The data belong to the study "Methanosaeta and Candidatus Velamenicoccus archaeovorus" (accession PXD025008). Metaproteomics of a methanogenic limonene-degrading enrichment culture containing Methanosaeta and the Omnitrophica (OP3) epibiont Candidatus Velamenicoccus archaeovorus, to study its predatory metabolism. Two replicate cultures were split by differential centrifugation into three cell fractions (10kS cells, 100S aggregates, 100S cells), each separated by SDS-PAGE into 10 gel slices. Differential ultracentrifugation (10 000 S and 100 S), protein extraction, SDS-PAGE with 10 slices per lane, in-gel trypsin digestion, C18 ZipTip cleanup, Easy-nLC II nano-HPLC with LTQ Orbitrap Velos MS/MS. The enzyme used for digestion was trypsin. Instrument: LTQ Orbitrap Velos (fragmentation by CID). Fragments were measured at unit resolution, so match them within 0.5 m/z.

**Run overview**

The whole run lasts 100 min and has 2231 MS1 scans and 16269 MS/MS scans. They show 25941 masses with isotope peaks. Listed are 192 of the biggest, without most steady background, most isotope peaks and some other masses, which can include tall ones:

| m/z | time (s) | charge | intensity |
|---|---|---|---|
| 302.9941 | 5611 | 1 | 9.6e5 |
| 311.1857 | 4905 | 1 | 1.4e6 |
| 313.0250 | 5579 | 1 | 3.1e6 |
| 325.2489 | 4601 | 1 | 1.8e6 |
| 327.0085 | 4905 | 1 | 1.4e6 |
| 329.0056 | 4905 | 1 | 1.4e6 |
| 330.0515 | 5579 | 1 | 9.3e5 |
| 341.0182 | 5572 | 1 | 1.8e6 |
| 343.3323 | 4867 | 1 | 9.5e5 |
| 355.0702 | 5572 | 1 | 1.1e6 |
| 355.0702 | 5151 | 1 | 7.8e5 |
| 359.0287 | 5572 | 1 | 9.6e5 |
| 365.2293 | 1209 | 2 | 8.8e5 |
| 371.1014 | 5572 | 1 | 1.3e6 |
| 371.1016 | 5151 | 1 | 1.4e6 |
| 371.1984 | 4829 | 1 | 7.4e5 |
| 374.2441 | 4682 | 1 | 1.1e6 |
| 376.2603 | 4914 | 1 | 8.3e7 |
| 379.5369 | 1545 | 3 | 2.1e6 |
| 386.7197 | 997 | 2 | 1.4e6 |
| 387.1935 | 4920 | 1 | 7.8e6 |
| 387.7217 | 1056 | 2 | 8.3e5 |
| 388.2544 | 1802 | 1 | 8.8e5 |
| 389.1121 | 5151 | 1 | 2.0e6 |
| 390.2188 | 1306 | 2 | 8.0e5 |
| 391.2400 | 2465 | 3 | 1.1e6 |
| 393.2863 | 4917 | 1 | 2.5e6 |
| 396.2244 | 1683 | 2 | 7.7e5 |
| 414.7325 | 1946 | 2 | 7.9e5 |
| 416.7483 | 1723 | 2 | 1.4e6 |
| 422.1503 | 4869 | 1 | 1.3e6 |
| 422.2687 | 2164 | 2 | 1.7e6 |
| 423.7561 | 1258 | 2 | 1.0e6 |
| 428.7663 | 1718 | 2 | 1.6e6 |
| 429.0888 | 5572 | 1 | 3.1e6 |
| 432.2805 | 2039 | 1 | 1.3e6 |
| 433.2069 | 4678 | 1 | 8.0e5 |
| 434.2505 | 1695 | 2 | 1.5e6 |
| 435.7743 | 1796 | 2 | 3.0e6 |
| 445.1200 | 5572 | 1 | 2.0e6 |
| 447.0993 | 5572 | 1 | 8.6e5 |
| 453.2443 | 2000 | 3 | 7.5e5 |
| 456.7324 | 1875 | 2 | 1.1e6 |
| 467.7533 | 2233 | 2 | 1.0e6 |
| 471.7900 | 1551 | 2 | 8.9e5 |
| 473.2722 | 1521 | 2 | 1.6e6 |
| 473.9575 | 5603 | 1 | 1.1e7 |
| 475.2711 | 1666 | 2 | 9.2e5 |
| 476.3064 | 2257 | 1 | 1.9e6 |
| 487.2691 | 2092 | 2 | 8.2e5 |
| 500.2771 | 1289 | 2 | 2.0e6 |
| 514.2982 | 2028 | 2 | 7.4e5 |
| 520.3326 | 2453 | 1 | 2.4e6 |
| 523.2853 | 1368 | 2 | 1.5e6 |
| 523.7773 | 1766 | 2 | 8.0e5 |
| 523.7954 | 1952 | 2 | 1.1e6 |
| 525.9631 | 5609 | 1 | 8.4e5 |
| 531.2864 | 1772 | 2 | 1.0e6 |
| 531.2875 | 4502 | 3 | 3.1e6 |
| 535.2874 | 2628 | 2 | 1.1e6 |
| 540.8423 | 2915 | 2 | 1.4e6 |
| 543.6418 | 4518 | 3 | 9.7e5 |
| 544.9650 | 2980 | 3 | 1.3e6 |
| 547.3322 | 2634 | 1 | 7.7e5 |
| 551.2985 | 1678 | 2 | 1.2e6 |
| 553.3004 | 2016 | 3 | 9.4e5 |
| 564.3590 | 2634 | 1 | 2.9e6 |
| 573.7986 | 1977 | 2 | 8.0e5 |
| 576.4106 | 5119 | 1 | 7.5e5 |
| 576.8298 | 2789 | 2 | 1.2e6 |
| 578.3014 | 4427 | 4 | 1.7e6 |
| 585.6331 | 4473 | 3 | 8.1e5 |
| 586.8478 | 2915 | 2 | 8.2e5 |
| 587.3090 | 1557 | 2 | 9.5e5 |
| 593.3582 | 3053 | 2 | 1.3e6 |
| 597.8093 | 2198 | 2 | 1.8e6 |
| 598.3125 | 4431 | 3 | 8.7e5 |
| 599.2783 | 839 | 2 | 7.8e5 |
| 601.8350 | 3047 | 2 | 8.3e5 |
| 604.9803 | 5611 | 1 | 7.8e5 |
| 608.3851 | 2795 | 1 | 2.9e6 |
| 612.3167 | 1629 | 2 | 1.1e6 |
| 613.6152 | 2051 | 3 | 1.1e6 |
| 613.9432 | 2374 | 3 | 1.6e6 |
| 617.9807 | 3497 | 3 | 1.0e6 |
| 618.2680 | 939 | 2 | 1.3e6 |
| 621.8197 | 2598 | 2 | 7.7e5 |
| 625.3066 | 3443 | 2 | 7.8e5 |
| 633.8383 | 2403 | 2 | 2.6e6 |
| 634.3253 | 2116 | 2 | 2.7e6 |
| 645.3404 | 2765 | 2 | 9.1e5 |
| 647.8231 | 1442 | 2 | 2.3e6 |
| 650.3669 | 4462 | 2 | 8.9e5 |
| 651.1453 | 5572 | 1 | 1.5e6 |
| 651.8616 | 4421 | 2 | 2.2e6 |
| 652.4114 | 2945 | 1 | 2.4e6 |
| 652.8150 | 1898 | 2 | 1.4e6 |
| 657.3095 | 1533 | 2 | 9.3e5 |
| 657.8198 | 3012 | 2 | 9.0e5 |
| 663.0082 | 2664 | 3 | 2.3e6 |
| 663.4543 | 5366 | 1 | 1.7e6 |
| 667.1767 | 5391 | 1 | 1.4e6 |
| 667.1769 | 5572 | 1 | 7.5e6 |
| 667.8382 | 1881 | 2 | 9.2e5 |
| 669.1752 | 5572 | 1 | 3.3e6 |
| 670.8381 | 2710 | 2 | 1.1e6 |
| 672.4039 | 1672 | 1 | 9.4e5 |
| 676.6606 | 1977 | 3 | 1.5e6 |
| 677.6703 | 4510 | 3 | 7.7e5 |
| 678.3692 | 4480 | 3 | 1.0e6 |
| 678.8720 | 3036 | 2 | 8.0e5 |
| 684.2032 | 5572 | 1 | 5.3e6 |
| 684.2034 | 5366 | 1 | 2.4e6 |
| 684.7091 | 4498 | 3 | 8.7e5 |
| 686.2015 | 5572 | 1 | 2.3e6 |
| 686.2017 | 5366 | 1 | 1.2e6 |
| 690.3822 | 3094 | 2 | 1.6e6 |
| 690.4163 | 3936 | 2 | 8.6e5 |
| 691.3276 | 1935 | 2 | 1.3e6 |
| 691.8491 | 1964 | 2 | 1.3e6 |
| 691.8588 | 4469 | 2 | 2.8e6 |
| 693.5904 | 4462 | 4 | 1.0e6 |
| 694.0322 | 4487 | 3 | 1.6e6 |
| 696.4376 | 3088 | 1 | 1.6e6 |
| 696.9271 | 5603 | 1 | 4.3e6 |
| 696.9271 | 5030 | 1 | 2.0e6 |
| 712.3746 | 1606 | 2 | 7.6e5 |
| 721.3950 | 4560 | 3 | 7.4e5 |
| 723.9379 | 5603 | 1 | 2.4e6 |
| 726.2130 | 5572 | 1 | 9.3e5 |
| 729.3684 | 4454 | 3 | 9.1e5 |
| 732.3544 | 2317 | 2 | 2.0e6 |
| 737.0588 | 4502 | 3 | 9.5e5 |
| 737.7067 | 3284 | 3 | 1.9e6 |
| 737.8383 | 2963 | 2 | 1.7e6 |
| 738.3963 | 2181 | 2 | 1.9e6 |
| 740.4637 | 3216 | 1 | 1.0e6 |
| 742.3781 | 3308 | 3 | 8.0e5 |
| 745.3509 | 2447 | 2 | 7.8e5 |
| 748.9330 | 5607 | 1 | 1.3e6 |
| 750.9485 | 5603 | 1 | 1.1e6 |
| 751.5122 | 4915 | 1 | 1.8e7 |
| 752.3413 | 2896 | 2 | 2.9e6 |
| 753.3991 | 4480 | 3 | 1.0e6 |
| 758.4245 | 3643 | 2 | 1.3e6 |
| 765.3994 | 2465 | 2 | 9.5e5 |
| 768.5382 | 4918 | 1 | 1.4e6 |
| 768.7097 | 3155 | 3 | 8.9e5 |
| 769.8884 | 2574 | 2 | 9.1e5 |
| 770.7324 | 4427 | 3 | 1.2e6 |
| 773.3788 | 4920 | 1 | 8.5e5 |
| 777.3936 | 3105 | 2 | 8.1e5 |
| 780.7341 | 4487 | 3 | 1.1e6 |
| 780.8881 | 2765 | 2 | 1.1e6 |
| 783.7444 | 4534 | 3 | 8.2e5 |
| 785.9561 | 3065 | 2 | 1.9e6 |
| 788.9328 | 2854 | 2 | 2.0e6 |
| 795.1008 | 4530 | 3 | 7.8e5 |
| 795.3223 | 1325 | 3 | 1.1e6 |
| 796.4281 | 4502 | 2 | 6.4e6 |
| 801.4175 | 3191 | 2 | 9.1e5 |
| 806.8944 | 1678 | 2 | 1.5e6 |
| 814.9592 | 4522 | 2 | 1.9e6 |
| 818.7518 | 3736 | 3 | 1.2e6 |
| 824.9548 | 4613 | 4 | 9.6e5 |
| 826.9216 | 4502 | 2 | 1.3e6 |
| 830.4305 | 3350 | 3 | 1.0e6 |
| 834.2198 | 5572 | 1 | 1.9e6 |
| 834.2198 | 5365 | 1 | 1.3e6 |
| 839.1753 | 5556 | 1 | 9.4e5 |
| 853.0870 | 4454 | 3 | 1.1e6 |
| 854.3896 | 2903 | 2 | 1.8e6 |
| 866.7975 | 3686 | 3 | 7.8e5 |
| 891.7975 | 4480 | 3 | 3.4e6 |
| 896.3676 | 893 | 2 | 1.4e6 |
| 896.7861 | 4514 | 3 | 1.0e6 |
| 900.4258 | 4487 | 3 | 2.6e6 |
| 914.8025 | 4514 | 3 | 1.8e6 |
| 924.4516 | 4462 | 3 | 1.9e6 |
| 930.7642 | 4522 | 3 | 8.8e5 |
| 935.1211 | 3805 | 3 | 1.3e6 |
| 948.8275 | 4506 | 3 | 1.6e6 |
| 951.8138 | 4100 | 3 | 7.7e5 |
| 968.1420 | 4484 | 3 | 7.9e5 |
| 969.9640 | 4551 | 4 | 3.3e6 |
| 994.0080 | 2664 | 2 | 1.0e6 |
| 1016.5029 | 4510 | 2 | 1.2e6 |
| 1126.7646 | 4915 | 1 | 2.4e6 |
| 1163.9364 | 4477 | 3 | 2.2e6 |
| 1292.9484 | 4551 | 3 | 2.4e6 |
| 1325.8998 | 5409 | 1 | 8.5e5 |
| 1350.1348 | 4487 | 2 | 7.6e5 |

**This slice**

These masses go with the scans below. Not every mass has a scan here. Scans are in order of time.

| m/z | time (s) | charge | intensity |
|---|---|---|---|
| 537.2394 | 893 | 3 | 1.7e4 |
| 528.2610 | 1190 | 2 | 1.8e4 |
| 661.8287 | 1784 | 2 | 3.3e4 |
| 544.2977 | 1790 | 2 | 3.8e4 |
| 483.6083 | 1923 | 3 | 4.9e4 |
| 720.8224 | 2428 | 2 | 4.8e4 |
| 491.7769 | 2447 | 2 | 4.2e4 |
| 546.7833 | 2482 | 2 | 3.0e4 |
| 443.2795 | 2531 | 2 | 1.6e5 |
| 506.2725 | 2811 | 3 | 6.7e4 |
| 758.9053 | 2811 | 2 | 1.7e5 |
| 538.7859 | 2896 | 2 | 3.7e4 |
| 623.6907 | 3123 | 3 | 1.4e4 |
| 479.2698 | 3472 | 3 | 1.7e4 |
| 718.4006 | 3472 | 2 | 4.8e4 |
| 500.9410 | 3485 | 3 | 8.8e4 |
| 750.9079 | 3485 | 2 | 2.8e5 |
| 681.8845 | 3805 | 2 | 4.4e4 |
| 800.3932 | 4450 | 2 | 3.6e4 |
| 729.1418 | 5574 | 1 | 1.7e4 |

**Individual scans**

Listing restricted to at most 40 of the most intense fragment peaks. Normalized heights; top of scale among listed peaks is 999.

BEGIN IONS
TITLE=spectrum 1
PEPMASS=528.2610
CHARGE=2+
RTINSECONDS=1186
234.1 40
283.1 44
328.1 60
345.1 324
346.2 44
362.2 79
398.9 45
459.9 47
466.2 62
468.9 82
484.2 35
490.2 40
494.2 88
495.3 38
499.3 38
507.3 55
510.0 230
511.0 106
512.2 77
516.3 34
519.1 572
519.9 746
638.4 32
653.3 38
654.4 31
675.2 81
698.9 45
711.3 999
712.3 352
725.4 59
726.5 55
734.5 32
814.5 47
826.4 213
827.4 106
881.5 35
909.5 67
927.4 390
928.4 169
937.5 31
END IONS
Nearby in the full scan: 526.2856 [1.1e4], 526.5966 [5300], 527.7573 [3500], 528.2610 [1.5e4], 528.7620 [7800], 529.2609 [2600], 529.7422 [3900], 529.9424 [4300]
Ion assignments: 711.3: y(5); 826.4: y(6); 927.4: y(7); 345.1: b(3); 881.5: b(7); 909.5: y(7)-H2O; 328.1: b(3)-NH3; 519.1: precursor-H2O 2+; 712.3: y(5) isotope; 827.4: y(6) isotope; 928.4: y(7) isotope
Top hit: KTDPYFER 0.95

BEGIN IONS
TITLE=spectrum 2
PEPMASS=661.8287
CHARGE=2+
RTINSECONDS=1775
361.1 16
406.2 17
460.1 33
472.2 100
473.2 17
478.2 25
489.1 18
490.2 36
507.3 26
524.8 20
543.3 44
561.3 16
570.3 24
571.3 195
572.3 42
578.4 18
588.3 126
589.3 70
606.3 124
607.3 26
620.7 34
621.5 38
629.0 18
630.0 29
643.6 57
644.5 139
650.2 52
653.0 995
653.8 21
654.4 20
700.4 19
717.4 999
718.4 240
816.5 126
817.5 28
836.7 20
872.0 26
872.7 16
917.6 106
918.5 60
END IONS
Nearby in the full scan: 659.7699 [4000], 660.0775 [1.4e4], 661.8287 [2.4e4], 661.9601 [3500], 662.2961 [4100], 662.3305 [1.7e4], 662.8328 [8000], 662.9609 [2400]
Ion assignments: 717.4: y(6); 816.5: y(7); 917.6: y(8); 507.3: b(5); 606.3: b(6); 490.2: b(5)-NH3; 588.3: b(6)-H2O; 653.0: precursor-H2O 2+; 607.3: b(6) isotope; 718.4: y(6) isotope; 817.5: y(7) isotope; 918.5: y(8) isotope
Top hit: QGGYTVPAM(ox)NLR 0.90

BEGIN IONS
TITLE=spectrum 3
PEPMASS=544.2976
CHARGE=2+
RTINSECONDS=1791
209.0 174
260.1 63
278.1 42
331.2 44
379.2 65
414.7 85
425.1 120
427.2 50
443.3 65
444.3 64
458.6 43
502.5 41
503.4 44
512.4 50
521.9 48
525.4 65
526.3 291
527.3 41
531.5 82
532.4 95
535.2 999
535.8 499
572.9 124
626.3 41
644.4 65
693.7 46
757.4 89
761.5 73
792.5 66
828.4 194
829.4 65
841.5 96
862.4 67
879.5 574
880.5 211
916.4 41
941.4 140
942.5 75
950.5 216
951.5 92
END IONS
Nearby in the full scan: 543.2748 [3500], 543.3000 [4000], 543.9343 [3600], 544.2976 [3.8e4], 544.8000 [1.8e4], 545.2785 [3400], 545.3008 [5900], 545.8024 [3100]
Ion assignments: 260.1: y(2); 331.2: y(3); 792.5: y(7); 879.5: y(8); 950.5: y(9); 209.0: b(2); 644.4: b(6); 757.4: b(7); 379.2: b(7) 2+; 828.4: b(8); 414.7: b(8) 2+; 941.4: b(9); 427.2: y(4)-NH3; 862.4: y(8)-NH3; 278.1: b(3)-H2O; 626.3: b(6)-H2O; 535.2: precursor-H2O 2+; 829.4: b(8) isotope; 880.5: y(8) isotope; 942.5: b(9) isotope; 951.5: y(9) isotope
Top hit: HASNSFLALK 0.99

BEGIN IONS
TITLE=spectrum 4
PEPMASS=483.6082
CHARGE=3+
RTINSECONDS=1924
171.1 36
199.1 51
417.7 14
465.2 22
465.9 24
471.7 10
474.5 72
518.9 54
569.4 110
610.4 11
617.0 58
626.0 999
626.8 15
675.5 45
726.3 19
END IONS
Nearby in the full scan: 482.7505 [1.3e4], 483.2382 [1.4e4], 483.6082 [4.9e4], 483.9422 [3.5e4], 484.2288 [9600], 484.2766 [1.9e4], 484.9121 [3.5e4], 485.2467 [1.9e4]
Ion assignments: 518.9: y(11) 2+; 569.4: y(12) 2+; 626.0: y(13) 2+; 675.5: y(14) 2+; 199.1: b(2); 617.0: y(13)-H2O 2+; 171.1: a(2)
Top hit: VVLTGAASDAAFAKK 0.90

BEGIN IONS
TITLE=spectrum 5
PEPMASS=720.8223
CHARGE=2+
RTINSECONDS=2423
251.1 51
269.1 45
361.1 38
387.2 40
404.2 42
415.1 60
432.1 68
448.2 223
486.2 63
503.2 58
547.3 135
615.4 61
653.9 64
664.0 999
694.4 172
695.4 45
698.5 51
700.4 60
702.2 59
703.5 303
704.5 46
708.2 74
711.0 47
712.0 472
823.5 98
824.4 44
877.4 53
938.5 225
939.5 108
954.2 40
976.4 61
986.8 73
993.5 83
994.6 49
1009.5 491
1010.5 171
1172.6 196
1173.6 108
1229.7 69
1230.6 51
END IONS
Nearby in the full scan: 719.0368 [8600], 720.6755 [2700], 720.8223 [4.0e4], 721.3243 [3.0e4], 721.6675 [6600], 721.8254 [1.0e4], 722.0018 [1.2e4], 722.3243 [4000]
Ion assignments: 361.1: y(3); 448.2: y(4); 547.3: y(5); 694.4: y(6); 823.5: y(7); 938.5: y(8); 1009.5: y(9); 1172.6: y(10); 1229.7: y(11); 615.4: y(11) 2+; 664.0: y(12) 2+; 269.1: b(3); 432.1: b(4); 503.2: b(5); 993.5: b(9); 251.1: b(3)-H2O; 415.1: b(4)-NH3; 486.2: b(5)-NH3; 877.4: b(8)-NH3; 976.4: b(9)-NH3; 404.2: a(4); 712.0: precursor-H2O 2+; 695.4: y(6) isotope; 824.4: y(7) isotope; 939.5: y(8) isotope; 994.6: b(9) isotope; 1010.5: y(9) isotope; 1173.6: y(10) isotope; 1230.6: y(11) isotope
Top hit: NPGYADEFVSADR 0.99

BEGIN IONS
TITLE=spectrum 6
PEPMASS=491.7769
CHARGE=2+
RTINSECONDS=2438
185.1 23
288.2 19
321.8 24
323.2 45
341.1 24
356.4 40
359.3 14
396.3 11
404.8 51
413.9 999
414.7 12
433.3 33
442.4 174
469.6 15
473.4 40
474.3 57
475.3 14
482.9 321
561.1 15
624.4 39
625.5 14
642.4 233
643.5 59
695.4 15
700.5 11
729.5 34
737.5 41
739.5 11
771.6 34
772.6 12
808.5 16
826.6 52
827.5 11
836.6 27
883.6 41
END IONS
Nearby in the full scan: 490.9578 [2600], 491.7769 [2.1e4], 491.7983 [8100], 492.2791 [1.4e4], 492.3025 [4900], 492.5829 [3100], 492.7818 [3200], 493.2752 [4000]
Ion assignments: 474.3: y(3); 642.4: y(5); 321.8: y(5) 2+; 729.5: y(6); 826.6: y(7); 413.9: y(7) 2+; 883.6: y(8); 442.4: y(8) 2+; 341.1: b(4); 695.4: b(7); 624.4: y(5)-H2O; 356.4: y(6)-H2O 2+; 433.3: y(8)-H2O 2+; 323.2: b(4)-H2O; 482.9: precursor-H2O 2+; 475.3: y(3) isotope; 643.5: y(5) isotope; 827.5: y(7) isotope
Top hit: VGPSPAWLR 0.99

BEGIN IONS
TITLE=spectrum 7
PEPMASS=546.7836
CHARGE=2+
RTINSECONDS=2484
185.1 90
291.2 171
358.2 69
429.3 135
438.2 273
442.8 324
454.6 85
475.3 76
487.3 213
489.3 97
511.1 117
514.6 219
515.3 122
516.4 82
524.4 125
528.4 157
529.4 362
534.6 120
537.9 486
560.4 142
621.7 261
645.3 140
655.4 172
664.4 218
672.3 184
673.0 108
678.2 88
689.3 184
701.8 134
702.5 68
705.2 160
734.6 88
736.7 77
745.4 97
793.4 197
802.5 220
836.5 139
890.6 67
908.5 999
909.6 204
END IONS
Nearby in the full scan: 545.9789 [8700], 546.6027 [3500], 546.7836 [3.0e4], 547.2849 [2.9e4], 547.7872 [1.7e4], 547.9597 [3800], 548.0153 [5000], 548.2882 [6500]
Ion assignments: 291.2: y(3); 438.2: y(4); 664.4: y(6); 793.4: y(7); 908.5: y(8); 185.1: b(2); 429.3: b(4); 655.4: b(6); 802.5: b(7); 890.6: y(8)-H2O; 524.4: b(5)-H2O; 537.9: precursor-H2O 2+; 909.6: y(8) isotope
Top hit: AIDELLM(ox)SGK 0.99

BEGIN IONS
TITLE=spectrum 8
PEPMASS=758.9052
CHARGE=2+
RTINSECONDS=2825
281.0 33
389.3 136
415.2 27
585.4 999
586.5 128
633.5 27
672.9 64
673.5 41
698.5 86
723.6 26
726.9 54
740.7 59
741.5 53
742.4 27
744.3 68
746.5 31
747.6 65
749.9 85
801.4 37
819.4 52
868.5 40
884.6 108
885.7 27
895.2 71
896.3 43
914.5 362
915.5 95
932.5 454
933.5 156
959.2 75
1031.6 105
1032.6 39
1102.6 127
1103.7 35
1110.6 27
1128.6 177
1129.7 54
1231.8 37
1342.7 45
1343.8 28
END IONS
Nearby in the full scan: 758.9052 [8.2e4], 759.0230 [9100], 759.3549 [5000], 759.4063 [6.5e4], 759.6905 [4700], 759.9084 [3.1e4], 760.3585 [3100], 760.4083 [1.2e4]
Ion assignments: 389.3: y(3); 585.4: y(5); 698.5: y(6); 884.6: y(8); 1031.6: y(9); 1102.6: y(10); 1231.8: y(11); 672.9: y(12) 2+; 723.6: y(13) 2+; 415.2: b(4); 633.5: b(6); 819.4: b(8); 932.5: b(9); 1128.6: b(11); 1342.7: b(13); 744.3: b(7)-H2O; 801.4: b(8)-H2O; 914.5: b(9)-H2O; 1110.6: b(11)-H2O; 749.9: precursor-H2O 2+; 586.5: y(5) isotope; 885.7: y(8) isotope; 915.5: b(9)-H2O isotope; 933.5: b(9) isotope; 1032.6: y(9) isotope; 1103.7: y(10) isotope; 1129.7: b(11) isotope; 1343.8: b(13) isotope
Top hit: ATLEAM(ox)EGLPVTIR 0.99

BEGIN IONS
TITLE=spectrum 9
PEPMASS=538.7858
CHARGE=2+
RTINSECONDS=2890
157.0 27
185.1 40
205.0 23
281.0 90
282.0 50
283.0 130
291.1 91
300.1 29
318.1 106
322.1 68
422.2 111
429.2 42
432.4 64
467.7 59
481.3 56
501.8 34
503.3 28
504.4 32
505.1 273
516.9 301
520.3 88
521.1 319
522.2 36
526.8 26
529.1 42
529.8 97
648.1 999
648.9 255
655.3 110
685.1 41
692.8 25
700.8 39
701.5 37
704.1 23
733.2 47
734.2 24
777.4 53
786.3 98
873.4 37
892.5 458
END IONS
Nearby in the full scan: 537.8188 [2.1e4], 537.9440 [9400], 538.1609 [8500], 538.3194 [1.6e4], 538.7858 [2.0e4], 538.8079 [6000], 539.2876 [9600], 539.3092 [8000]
Against scan 7, this peptide measures about 16.00 Da lighter. Shared peaks include scan 7's b(2), b(4), b(6) and y(3). Moved by the same mass: that scan's b(7) to 786.3, y(4) to 422.2, y(7) to 777.4, y(8) to 892.5.
Ion assignments: 291.1: y(3); 422.2: y(4); 777.4: y(7); 892.5: y(8); 503.3: y(9) 2+; 185.1: b(2); 300.1: b(3); 429.2: b(4); 655.3: b(6); 786.3: b(7); 873.4: b(8); 157.0: a(2); 529.8: precursor-H2O 2+
Top hit: AIDELLMSGK 0.99

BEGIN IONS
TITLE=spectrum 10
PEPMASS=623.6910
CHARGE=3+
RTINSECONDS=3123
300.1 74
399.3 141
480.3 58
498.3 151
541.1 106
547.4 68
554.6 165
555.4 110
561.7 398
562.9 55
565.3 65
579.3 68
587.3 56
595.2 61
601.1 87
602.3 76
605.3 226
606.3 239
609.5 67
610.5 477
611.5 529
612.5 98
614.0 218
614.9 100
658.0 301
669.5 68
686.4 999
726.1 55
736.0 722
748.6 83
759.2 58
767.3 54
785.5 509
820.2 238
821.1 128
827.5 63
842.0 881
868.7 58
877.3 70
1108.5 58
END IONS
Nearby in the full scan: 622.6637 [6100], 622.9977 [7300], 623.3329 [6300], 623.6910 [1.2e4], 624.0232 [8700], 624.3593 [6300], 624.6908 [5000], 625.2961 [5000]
Ion assignments: no ion series assigned
Top hit: unidentified

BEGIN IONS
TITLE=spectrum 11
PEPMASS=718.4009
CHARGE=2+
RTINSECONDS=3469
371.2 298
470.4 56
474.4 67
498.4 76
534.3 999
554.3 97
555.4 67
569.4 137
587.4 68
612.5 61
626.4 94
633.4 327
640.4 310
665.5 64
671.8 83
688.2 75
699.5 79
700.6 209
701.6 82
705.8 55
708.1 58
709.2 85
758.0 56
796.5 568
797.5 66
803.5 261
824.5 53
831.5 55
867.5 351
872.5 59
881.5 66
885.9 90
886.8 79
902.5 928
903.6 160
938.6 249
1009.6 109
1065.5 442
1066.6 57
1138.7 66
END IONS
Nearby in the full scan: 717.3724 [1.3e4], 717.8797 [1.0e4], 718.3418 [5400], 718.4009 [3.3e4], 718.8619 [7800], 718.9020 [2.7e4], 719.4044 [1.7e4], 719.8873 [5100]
Ion assignments: 371.2: y(3); 534.3: y(4); 633.4: y(5); 796.5: y(6); 867.5: y(7); 938.6: y(8); 1009.6: y(9); 1138.7: y(10); 626.4: y(11) 2+; 498.4: b(5); 569.4: b(6); 640.4: b(7); 803.5: b(8); 902.5: b(9); 1065.5: b(10); 470.4: a(5); 797.5: y(6) isotope; 903.6: b(9) isotope; 1066.6: b(10) isotope
Top hit: ALLEAAAYVYPVR 0.99

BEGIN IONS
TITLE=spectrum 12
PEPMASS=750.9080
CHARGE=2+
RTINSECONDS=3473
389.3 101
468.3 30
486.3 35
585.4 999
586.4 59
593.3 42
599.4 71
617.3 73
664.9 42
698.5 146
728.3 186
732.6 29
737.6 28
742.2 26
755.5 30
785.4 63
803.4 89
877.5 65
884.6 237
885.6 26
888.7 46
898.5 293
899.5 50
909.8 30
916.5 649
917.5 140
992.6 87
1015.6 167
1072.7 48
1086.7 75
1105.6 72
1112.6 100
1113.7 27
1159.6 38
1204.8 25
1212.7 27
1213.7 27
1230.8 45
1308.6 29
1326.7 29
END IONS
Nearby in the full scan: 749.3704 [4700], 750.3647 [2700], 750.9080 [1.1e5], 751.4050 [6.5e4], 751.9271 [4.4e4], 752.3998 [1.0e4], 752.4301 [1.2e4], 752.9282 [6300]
Relative to scan 8, this peptide measures about 15.99 Da lighter. Recurring here: that scan's y(3), y(5), y(6) and y(8). Shifted by that mass: scan 8's b(6) to 617.3, b(8) to 803.4, b(9) to 916.5, b(11) to 1112.6, b(13) to 1326.7.
Ion assignments: 389.3: y(3); 585.4: y(5); 698.5: y(6); 755.5: y(7); 884.6: y(8); 1015.6: y(9); 1086.7: y(10); 664.9: y(12) 2+; 486.3: b(5); 617.3: b(6); 803.4: b(8); 916.5: b(9); 1112.6: b(11); 1213.7: b(12); 1326.7: b(13); 737.6: y(7)-H2O; 468.3: b(5)-H2O; 599.4: b(6)-H2O; 728.3: b(7)-H2O; 785.4: b(8)-H2O; 898.5: b(9)-H2O; 1308.6: b(13)-H2O; 586.4: y(5) isotope; 885.6: y(8) isotope; 917.5: b(9) isotope; 1113.7: b(11) isotope
Top hit: ATLEAMEGLPVTIR 0.99

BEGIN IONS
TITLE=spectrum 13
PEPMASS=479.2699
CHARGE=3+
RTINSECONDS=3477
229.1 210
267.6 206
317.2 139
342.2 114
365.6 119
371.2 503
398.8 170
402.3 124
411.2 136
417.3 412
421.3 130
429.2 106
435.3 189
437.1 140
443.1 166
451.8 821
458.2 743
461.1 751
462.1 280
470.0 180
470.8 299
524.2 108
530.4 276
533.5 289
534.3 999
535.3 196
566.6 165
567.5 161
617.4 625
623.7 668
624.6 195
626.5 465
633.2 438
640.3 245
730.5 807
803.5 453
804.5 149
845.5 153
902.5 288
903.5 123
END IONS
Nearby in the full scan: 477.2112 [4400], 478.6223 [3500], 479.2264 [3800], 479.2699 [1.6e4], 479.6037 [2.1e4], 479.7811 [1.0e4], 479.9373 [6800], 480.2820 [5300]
Same neutral mass as scan 11, at another charge and at about the same time. Recurring here: scan 11's b(7), b(8), b(9), y(3), y(4), y(5) and y(11) 2+.
Ion assignments: 371.2: y(3); 534.3: y(4); 267.6: y(4) 2+; 633.2: y(5); 317.2: y(5) 2+; 398.8: y(6) 2+; 470.0: y(8) 2+; 626.5: y(11) 2+; 640.3: b(7); 803.5: b(8); 402.3: b(8) 2+; 902.5: b(9); 451.8: b(9) 2+; 533.5: b(10) 2+; 535.3: y(4) isotope; 804.5: b(8) isotope; 903.5: b(9) isotope
Top hit: ALLEAAAYVYPVR 0.99

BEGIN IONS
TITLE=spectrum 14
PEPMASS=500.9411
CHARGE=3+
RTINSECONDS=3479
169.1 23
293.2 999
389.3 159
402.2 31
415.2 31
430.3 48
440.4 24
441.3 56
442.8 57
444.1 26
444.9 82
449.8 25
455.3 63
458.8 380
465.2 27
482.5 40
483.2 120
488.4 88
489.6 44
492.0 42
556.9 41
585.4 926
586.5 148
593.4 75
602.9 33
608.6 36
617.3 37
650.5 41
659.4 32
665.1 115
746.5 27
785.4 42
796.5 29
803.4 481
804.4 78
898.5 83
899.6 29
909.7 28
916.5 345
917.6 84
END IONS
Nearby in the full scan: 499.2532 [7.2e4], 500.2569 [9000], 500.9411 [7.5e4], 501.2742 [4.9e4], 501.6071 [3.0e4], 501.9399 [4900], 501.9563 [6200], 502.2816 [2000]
The same neutral mass as scan 12, at another charge and at about the same time. The peaks in common include scan 12's b(6), b(8), b(9), y(3), y(5) and y(12) 2+.
Ion assignments: 389.3: y(3); 488.4: y(4); 585.4: y(5); 293.2: y(5) 2+; 442.8: y(8) 2+; 608.6: y(11) 2+; 665.1: y(12) 2+; 415.2: b(4); 617.3: b(6); 746.5: b(7); 803.4: b(8); 402.2: b(8) 2+; 916.5: b(9); 458.8: b(9) 2+; 556.9: b(11) 2+; 785.4: b(8)-H2O; 898.5: b(9)-H2O; 449.8: b(9)-H2O 2+; 586.5: y(5) isotope; 804.4: b(8) isotope; 899.6: b(9)-H2O isotope; 917.6: b(9) isotope
Top hit: ATLEAMEGLPVTIR 0.99

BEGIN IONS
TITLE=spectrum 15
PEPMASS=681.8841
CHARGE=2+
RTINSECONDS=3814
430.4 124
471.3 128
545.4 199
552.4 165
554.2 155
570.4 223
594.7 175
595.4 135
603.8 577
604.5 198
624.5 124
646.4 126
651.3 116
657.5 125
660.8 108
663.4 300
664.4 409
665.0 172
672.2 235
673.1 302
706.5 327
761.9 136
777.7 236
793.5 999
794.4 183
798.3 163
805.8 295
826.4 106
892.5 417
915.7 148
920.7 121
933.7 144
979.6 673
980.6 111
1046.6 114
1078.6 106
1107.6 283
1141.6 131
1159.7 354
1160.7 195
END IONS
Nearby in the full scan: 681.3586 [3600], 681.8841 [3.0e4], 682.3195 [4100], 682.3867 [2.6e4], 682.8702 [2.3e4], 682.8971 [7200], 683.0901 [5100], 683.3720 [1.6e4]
Ion assignments: 430.4: y(4); 706.5: y(6); 793.5: y(7); 892.5: y(8); 979.6: y(9); 1107.6: y(10); 554.2: y(10) 2+; 603.8: y(11) 2+; 471.3: b(5); 570.4: b(6); 657.5: b(7); 1046.6: b(10); 1159.7: b(11); 552.4: b(6)-H2O; 1141.6: b(11)-H2O; 673.1: precursor-H2O 2+; 794.4: y(7) isotope; 980.6: y(9) isotope; 1160.7: b(11) isotope
Top hit: GVVQSVSFELLGK 0.99

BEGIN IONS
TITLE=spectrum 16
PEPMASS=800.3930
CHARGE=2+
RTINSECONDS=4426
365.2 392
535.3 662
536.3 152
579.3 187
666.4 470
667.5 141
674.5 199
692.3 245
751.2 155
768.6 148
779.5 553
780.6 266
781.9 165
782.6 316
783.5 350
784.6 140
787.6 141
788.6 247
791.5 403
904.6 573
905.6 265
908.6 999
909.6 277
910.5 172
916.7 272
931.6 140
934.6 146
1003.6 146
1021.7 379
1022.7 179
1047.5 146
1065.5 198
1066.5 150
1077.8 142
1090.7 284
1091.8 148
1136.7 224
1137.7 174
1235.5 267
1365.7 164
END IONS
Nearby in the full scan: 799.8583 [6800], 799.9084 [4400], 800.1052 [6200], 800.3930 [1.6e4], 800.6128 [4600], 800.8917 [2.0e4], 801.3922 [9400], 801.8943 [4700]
Ion assignments: 365.2: y(3); 535.3: y(5); 666.4: y(6); 779.5: y(7); 908.6: y(8); 1021.7: y(9); 1136.7: y(10); 1365.7: y(12); 579.3: b(5); 692.3: b(6); 934.6: b(8); 1065.5: b(9); 1235.5: b(11); 1003.6: y(9)-H2O; 1047.5: b(9)-H2O; 674.5: b(6)-H2O or y(12)-H2O 2+; 791.5: precursor-H2O 2+; 536.3: y(5) isotope; 667.5: y(6) isotope; 780.6: y(7) isotope; 909.6: y(8) isotope; 1022.7: y(9) isotope; 1066.5: b(9) isotope; 1137.7: y(10) isotope
Top hit: FSNDDIELMGIFAK 0.99

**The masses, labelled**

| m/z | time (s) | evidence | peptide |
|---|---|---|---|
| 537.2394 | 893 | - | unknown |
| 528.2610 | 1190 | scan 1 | KTDPYFER |
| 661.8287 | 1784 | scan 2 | QGGYTVPAM(ox)NLR |
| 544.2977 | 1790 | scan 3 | HASNSFLALK |
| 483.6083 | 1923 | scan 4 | VVLTGAASDAAFAKK |
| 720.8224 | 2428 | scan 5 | NPGYADEFVSADR |
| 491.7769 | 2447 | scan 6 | VGPSPAWLR |
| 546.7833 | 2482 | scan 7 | AIDELLM(ox)SGK |
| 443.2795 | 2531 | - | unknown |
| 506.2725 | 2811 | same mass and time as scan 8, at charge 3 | ATLEAM(ox)EGLPVTIR |
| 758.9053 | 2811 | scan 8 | ATLEAM(ox)EGLPVTIR |
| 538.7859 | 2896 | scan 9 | AIDELLMSGK |
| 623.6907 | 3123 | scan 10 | unknown |
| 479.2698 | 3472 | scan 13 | ALLEAAAYVYPVR |
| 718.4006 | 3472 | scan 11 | ALLEAAAYVYPVR |
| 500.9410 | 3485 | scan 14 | ATLEAMEGLPVTIR |
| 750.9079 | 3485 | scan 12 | ATLEAMEGLPVTIR |
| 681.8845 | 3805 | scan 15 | GVVQSVSFELLGK |
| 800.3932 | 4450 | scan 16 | FSNDDIELMGIFAK |
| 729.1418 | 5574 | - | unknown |